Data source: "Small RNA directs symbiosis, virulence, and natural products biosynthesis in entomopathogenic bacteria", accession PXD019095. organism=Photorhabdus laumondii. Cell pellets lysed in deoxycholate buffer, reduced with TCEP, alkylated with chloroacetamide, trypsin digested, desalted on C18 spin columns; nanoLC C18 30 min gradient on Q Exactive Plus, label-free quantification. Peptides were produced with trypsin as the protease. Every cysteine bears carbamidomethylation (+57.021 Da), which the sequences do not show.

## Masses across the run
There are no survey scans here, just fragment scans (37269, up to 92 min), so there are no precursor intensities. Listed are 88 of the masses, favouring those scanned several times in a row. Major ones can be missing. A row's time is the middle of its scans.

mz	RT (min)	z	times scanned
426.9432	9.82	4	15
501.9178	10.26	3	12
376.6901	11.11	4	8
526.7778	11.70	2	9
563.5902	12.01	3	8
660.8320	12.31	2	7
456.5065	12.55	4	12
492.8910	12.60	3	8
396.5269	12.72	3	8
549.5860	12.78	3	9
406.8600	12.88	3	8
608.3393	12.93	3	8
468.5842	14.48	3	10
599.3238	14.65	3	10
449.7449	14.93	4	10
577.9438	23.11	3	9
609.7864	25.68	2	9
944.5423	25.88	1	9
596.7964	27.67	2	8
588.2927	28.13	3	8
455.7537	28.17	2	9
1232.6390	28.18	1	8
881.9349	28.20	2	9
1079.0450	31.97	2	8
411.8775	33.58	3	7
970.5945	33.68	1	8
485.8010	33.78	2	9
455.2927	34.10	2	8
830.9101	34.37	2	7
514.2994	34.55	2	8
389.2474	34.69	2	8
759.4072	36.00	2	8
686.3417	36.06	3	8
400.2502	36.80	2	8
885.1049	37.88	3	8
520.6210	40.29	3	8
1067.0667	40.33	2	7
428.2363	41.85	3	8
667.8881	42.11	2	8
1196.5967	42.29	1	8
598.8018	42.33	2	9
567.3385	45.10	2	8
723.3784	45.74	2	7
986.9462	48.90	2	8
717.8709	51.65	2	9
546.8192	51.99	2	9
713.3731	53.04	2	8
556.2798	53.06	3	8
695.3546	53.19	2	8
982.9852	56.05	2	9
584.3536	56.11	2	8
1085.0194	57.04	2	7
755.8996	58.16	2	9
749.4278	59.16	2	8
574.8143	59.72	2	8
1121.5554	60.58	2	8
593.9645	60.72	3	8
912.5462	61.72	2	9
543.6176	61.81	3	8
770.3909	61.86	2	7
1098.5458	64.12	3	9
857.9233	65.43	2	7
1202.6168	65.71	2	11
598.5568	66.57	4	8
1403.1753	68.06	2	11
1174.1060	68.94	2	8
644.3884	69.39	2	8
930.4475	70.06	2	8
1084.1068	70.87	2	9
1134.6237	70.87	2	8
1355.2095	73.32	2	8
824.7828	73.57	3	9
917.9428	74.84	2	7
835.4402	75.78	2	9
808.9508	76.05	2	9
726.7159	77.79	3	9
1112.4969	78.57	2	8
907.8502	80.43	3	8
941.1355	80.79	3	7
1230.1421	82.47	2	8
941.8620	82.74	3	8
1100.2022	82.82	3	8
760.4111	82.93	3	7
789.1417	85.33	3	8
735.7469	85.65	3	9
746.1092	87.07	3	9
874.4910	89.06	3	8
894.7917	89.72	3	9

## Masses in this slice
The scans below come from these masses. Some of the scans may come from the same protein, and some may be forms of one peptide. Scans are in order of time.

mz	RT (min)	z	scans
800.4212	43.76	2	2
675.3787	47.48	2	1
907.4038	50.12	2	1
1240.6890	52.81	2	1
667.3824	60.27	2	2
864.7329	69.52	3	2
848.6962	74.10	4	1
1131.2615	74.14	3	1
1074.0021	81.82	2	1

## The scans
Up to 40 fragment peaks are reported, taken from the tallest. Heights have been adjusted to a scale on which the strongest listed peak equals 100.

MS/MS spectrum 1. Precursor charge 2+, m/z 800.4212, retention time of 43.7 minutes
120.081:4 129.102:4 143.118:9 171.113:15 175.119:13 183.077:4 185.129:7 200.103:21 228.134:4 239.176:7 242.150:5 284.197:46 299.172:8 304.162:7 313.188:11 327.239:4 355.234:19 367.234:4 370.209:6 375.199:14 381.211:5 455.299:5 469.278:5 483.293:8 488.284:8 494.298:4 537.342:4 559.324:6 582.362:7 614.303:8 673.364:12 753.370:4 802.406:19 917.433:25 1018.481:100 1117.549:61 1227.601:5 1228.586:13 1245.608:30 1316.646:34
Putative IDs:
#1 GLIAQVTDENALAER (confidence 99%)
From: Tyrosine--tRNA ligase 1 (tyrS1, Q7N3W6)
Peak labels: y1 at 175.12, y2 at 304.16, y3 at 375.20, y4 at 488.28, y5 at 559.32, y6 at 673.36, y7 at 802.41, y8 at 917.43, y9 at 1018.48, y10 at 1117.55, y11 at 1245.61, y12 at 1316.65, b2 at 171.11, b3 at 284.20, b4 at 355.23, b5 at 483.29, b6 at 582.36, y11-18 at 1227.60, y11-17 at 1228.59, y11-18^2 at 614.30, a2 at 143.12, a4 at 327.24, a5 at 455.30, internal IA at 185.13, internal AQ at 200.10, internal QV at 228.13, internal AQV at 299.17, internal IAQ at 313.19, internal NALA at 370.21

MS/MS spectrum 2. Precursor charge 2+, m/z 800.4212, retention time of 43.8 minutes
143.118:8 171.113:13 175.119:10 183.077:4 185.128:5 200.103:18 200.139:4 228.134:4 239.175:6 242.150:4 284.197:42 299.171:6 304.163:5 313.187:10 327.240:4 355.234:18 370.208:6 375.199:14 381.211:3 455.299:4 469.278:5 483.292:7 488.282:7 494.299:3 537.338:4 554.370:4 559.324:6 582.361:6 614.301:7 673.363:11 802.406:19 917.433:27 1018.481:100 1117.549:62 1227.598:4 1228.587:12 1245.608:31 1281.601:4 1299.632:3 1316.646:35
The same precursor as scan 1 and at about the same time. Shared peaks include scan 1's y5, y6, y7, y8, y9, y10, y11 and y12.
Putative IDs:
#1 GLIAQVTDENALAER (confidence 99%)
From: Tyrosine--tRNA ligase 1 (tyrS1, Q7N3W6)
Peak labels: y1 at 175.12, y2 at 304.16, y3 at 375.20, y4 at 488.28, y5 at 559.32, y6 at 673.36, y7 at 802.41, y8 at 917.43, y9 at 1018.48, y10 at 1117.55, y11 at 1245.61, y12 at 1316.65, b2 at 171.11, b3 at 284.20, b4 at 355.23, b5 at 483.29, b6 at 582.36, y11-18 at 1227.60, y11-17 at 1228.59, y11-18^2 at 614.30, a2 at 143.12, a4 at 327.24, a5 at 455.30, a6 at 554.37, internal IA at 185.13, internal AQ at 200.10, internal QV-28 at 200.14, internal QV at 228.13, internal AQV at 299.17, internal IAQ at 313.19, internal NALA at 370.21

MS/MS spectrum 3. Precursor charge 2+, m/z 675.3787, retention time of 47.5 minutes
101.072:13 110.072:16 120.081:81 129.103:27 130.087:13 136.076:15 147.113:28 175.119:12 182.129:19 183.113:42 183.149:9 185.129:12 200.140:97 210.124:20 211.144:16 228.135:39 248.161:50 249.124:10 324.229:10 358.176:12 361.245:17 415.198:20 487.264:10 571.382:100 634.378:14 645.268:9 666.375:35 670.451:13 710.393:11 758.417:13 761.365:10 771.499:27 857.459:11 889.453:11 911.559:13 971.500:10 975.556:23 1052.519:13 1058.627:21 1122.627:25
Putative IDs:
#1 QVFGM[+15.9949]TVPLITK (confidence 99%)
From: Tyrosine--tRNA ligase 1 (tyrS1, Q7N3W6)
Peak labels: y1 at 147.11, y2 at 248.16, y3 at 361.25, y5 at 571.38, y6 at 670.45, y7 at 771.50, y9 at 975.56, y10 at 1122.63, b2 at 228.14, y1-18 at 129.10, y1-17 at 130.09, y9-64 at 911.56, y10-64 at 1058.63, b2-18 at 210.12, b3-17 at 358.18, b4-17 at 415.20, b7-18 at 761.37, b9-18 at 971.50, a1 at 101.07, a2 at 200.14, prec-18^2 at 666.38, internal PL-28 at 183.15, internal PL at 211.14, internal PLI at 324.23, imm(F) at 120.08

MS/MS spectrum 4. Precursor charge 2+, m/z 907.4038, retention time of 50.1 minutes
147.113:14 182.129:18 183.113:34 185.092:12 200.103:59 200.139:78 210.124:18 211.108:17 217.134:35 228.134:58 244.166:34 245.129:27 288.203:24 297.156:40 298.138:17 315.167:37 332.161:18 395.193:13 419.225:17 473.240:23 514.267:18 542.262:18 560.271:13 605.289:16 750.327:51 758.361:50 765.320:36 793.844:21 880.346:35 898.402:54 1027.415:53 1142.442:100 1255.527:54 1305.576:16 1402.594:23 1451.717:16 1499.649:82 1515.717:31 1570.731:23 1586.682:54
Putative IDs:
#1 QVSPFLDFDCGENSAK (confidence 99%)
From: Tyrosine--tRNA ligase 1 (tyrS1, Q7N3W6)
Peak labels: y1 at 147.11, y4 at 419.23, y6 at 605.29, y7 at 765.32, y8 at 880.35, y9 at 1027.42, y10 at 1142.44, y11 at 1255.53, y12 at 1402.59, y13 at 1499.65, y13^2 at 750.33, y14 at 1586.68, y14^2 at 793.84, b2 at 228.13, b3 at 315.17, b2-18 at 210.12, b2-17 at 211.11, b3-18 at 297.16, b3-17 at 298.14, b4-17 at 395.19, b5-17 at 542.26, a2 at 200.14, prec-18^2 at 898.40, internal SP at 185.09, internal PF-28 at 217.13, internal PF at 245.13, internal SPF at 332.16, internal PFLD at 473.24

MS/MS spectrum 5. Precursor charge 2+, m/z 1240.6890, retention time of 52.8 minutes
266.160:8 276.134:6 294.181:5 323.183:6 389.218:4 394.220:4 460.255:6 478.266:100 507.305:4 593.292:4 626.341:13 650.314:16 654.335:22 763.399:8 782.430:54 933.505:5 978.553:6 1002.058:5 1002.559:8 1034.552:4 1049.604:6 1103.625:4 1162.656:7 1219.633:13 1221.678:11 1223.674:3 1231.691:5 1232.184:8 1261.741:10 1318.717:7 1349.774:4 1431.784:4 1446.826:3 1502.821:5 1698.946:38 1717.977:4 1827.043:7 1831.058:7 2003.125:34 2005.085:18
Putative IDs:
#1 FQLAGHKPVALVGGATGLIGDPSFK (confidence 99%)
From: Tyrosine--tRNA ligase 1 (tyrS1, Q7N3W6)
Peak labels: y2 at 294.18, y4 at 478.27, y5 at 593.29, y6 at 650.31, y7 at 763.40, y9 at 933.51, y10 at 1034.55, y13 at 1219.63, y15 at 1431.78, y16 at 1502.82, y18 at 1698.95, y19 at 1827.04, b2 at 276.13, b3 at 389.22, b4 at 460.26, b6 at 654.34, b7 at 782.43, b9 at 978.55, b12 at 1261.74, b15 at 1446.83, b18 at 1717.98, b19 at 1831.06, b21 at 2003.13, b21^2 at 1002.06, a6 at 626.34, prec-18^2 at 1231.69, prec-17^2 at 1232.18, internal HK at 266.16, internal GHK at 323.18, internal AGHK at 394.22, b21^2+i at 1002.56

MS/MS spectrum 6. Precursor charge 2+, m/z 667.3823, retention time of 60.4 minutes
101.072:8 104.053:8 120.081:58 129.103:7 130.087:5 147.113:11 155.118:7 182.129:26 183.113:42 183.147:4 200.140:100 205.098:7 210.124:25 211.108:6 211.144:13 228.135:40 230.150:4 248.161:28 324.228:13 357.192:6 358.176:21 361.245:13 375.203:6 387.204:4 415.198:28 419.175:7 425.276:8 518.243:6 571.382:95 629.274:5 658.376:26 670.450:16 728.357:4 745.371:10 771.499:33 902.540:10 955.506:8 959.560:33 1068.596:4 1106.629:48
Against scan 3, the neutral mass is about 15.99 Da lighter. Recurring here: scan 3's b2, y1, y2, y3, y5, y6 and y7. Shifted by that mass: scan 3's y9 to 959.56, y10 to 1106.63.
Putative IDs:
#1 QVFGMTVPLITK (confidence 99%)
From: Tyrosine--tRNA ligase 1 (tyrS1, Q7N3W6)
Peak labels: y1 at 147.11, y2 at 248.16, y3 at 361.25, y5 at 571.38, y6 at 670.45, y7 at 771.50, y8 at 902.54, y9 at 959.56, y10 at 1106.63, b2 at 228.14, b3 at 375.20, y1-18 at 129.10, y1-17 at 130.09, y2-18 at 230.15, b2-18 at 210.12, b2-17 at 211.11, b3-18 at 357.19, b3-17 at 358.18, b4-17 at 415.20, b7-18 at 745.37, b9-18 at 955.51, b10-18 at 1068.60, a1 at 101.07, a2 at 200.14, prec-18^2 at 658.38, internal PL-28 at 183.15, internal FG at 205.10, internal PL at 211.14, internal PLI at 324.23, internal PLIT at 425.28, imm(M) at 104.05, imm(F) at 120.08

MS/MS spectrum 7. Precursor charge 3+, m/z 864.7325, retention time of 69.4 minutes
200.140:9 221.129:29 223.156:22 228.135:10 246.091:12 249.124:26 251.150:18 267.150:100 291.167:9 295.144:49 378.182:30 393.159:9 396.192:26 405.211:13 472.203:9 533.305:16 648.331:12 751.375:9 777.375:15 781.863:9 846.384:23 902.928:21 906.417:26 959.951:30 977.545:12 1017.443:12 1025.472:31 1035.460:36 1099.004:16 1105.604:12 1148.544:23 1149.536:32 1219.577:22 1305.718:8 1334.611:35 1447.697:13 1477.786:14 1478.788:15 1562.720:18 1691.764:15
Putative IDs:
#1 FFTFMNLEDIDALEEEDKNSGK (confidence 99%)
From: Tyrosine--tRNA ligase 1 (tyrS1, Q7N3W6)
Peak labels: y3 at 291.17, y4 at 405.21, y5 at 533.31, y6 at 648.33, y7 at 777.38, y8 at 906.42, y9 at 1035.46, y10 at 1148.54, y11 at 1219.58, y12 at 1334.61, y13 at 1447.70, y14 at 1562.72, y14^2 at 781.86, y15 at 1691.76, y15^2 at 846.38, y16^2 at 902.93, y17^2 at 959.95, y18^2 at 1025.47, y19^2 at 1099.00, y20^2 at 1149.54, b2 at 295.14, b3 at 396.19, y9-18 at 1017.44, b3-18 at 378.18, internal NL-28 at 200.14, internal FT-28 at 221.13, internal NL at 228.14, internal MN at 246.09, internal FT at 249.12, internal FMN at 393.16, internal NLED at 472.20
Further peaks fit a co-eluting peptide: MGAYSIQLLLEGYGGR [z=2] - y7 at 751.38, y9 at 977.55, y10 at 1105.60, y12 at 1305.72

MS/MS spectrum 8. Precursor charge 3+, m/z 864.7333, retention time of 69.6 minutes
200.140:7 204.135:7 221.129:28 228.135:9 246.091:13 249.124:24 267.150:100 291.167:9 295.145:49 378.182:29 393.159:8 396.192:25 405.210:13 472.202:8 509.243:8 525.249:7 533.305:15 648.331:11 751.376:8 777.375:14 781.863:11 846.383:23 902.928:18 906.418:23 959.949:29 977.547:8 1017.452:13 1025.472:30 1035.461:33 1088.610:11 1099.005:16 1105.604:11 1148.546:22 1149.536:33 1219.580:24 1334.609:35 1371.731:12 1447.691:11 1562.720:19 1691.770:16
The same precursor as scan 7 and at about the same time. The peaks in common include that scan's y14^2, y15, y15^2, y16^2, y17^2, y18^2, y19^2 and y20^2.
Putative IDs:
#1 FFTFMNLEDIDALEEEDKNSGK (confidence 99%)
From: Tyrosine--tRNA ligase 1 (tyrS1, Q7N3W6)
Peak labels: y2 at 204.14, y3 at 291.17, y4 at 405.21, y5 at 533.31, y6 at 648.33, y7 at 777.38, y8 at 906.42, y9 at 1035.46, y10 at 1148.55, y11 at 1219.58, y12 at 1334.61, y13 at 1447.69, y14 at 1562.72, y14^2 at 781.86, y15 at 1691.77, y15^2 at 846.38, y16^2 at 902.93, y17^2 at 959.95, y18^2 at 1025.47, y19^2 at 1099.01, y20^2 at 1149.54, b2 at 295.15, b3 at 396.19, y9-18 at 1017.45, b3-18 at 378.18, b4-18 at 525.25, internal NL-28 at 200.14, internal FT-28 at 221.13, internal NL at 228.14, internal MN at 246.09, internal FT at 249.12, internal FMN at 393.16, internal NLED at 472.20
Further peaks fit a co-eluting peptide: MGAYSIQLLLEGYGGR [z=2] - y5 at 509.24, y7 at 751.38, y9 at 977.55, y10 at 1105.60

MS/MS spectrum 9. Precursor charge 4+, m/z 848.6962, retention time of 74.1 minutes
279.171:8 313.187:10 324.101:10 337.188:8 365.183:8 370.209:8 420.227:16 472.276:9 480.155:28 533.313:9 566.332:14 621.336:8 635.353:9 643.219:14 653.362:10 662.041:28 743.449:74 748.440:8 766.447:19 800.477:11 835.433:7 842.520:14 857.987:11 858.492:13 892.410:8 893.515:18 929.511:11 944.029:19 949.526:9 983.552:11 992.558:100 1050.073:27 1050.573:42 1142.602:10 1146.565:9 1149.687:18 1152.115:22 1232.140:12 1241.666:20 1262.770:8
Putative IDs:
#1 LAQGPVSLYCGFDPTADSLHLGHLVPLLCLK (confidence 99%)
From: Tyrosine--tRNA ligase 1 (tyrS1, Q7N3W6)
Peak labels: y3 at 420.23, y4 at 533.31, y6 at 743.45, y7 at 842.52, y10 at 1149.69, y11 at 1262.77, y14^2 at 800.48, y15^2 at 857.99, y16^2 at 893.52, y17^2 at 944.03, y18^2 at 992.56, y18^3 at 662.04, y19^2 at 1050.07, y21^2 at 1152.12, y22^2 at 1232.14, b3 at 313.19, b4 at 370.21, b6 at 566.33, b7 at 653.36, b8 at 766.45, b9 at 929.51, b11 at 1146.57, y18-18^2 at 983.55, b7-18 at 635.35, b8-18 at 748.44, internal YC at 324.10, internal CGFD at 480.16, y15^2+i at 858.49, y19^2+i at 1050.57
Further peaks fit a co-eluting peptide: AIHTLWNILDQVDQQWLPVEK [z=3] - y4 at 472.28, b8 at 949.53, y9 at 1142.60, y10 at 1241.67

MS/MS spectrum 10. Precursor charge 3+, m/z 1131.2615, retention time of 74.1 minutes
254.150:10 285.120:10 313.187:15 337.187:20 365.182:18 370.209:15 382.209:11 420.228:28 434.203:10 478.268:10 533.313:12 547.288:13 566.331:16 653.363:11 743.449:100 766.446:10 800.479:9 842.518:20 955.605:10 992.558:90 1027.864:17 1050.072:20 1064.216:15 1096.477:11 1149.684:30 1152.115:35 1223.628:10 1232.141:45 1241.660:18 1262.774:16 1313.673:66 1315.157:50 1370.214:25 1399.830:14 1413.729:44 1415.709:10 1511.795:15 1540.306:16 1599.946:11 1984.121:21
Same neutral mass as scan 9, in a different charge state and at about the same time. Shared peaks include that scan's y7, y10, y11, y14^2, y18^2, y19^2, y21^2 and y22^2.
Putative IDs:
#1 LAQGPVSLYCGFDPTADSLHLGHLVPLLCLK (confidence 99%)
From: Tyrosine--tRNA ligase 1 (tyrS1, Q7N3W6)
Peak labels: y3 at 420.23, y4 at 533.31, y6 at 743.45, y7 at 842.52, y8 at 955.61, y10 at 1149.68, y11 at 1262.77, y12 at 1399.83, y14 at 1599.95, y14^2 at 800.48, y18 at 1984.12, y18^2 at 992.56, y19^2 at 1050.07, y21^2 at 1152.12, y22^2 at 1232.14, y23^2 at 1313.67, y24^2 at 1370.21, y25^2 at 1413.73, y27^2 at 1511.80, y28^2 at 1540.31, b3 at 313.19, b4 at 370.21, b6 at 566.33, b7 at 653.36, b8 at 766.45, y22-17^2 at 1223.63, internal GPV at 254.15, internal QGPV at 382.21

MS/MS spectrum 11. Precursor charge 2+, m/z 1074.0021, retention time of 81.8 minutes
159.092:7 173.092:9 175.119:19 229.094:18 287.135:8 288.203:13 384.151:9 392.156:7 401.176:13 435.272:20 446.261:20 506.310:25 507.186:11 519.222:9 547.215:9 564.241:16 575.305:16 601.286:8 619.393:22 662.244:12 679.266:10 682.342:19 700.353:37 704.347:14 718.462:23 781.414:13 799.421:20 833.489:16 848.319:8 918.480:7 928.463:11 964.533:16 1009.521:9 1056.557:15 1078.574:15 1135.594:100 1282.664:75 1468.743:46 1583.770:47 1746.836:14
Putative IDs:
#1 TANNYDWFGNMDVLAFLR (confidence 99%)
From: Tyrosine--tRNA ligase 1 (tyrS1, Q7N3W6)
Peak labels: y1 at 175.12, y2 at 288.20, y3 at 435.27, y4 at 506.31, y5 at 619.39, y6 at 718.46, y7 at 833.49, y8 at 964.53, y9 at 1078.57, y10 at 1135.59, y11 at 1282.66, y12 at 1468.74, y13 at 1583.77, y14 at 1746.84, b2 at 173.09, b3 at 287.14, b4 at 401.18, b5 at 564.24, b6 at 679.27, b4-17 at 384.15, b5-17 at 547.22, b6-17 at 662.24, b7-17 at 848.32, internal NN at 229.09, internal NNY at 392.16, internal NNYD at 507.19, imm(W) at 159.09

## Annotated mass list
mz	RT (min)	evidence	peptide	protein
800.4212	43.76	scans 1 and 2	GLIAQVTDENALAER	tyrS1
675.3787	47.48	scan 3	QVFGM[+15.9949]TVPLITK	tyrS1
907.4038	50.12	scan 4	QVSPFLDFDCGENSAK	tyrS1
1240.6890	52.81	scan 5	FQLAGHKPVALVGGATGLIGDPSFK	tyrS1
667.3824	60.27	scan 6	QVFGMTVPLITK	tyrS1
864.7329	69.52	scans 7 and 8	FFTFMNLEDIDALEEEDKNSGK	tyrS1
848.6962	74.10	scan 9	LAQGPVSLYCGFDPTADSLHLGHLVPLLCLK	tyrS1
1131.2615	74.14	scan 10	LAQGPVSLYCGFDPTADSLHLGHLVPLLCLK	tyrS1
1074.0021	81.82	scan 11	TANNYDWFGNMDVLAFLR	tyrS1

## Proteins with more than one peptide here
- Scans 1, 2, 3, 4, 5, 6, 7, 8, 9, 10 and 11: 7 peptides of Tyrosine--tRNA ligase 1 (tyrS1, Q7N3W6). These scans cover residues 14-59, 61-85, 107-140, 219-230 and 274-295 of its 424 residues.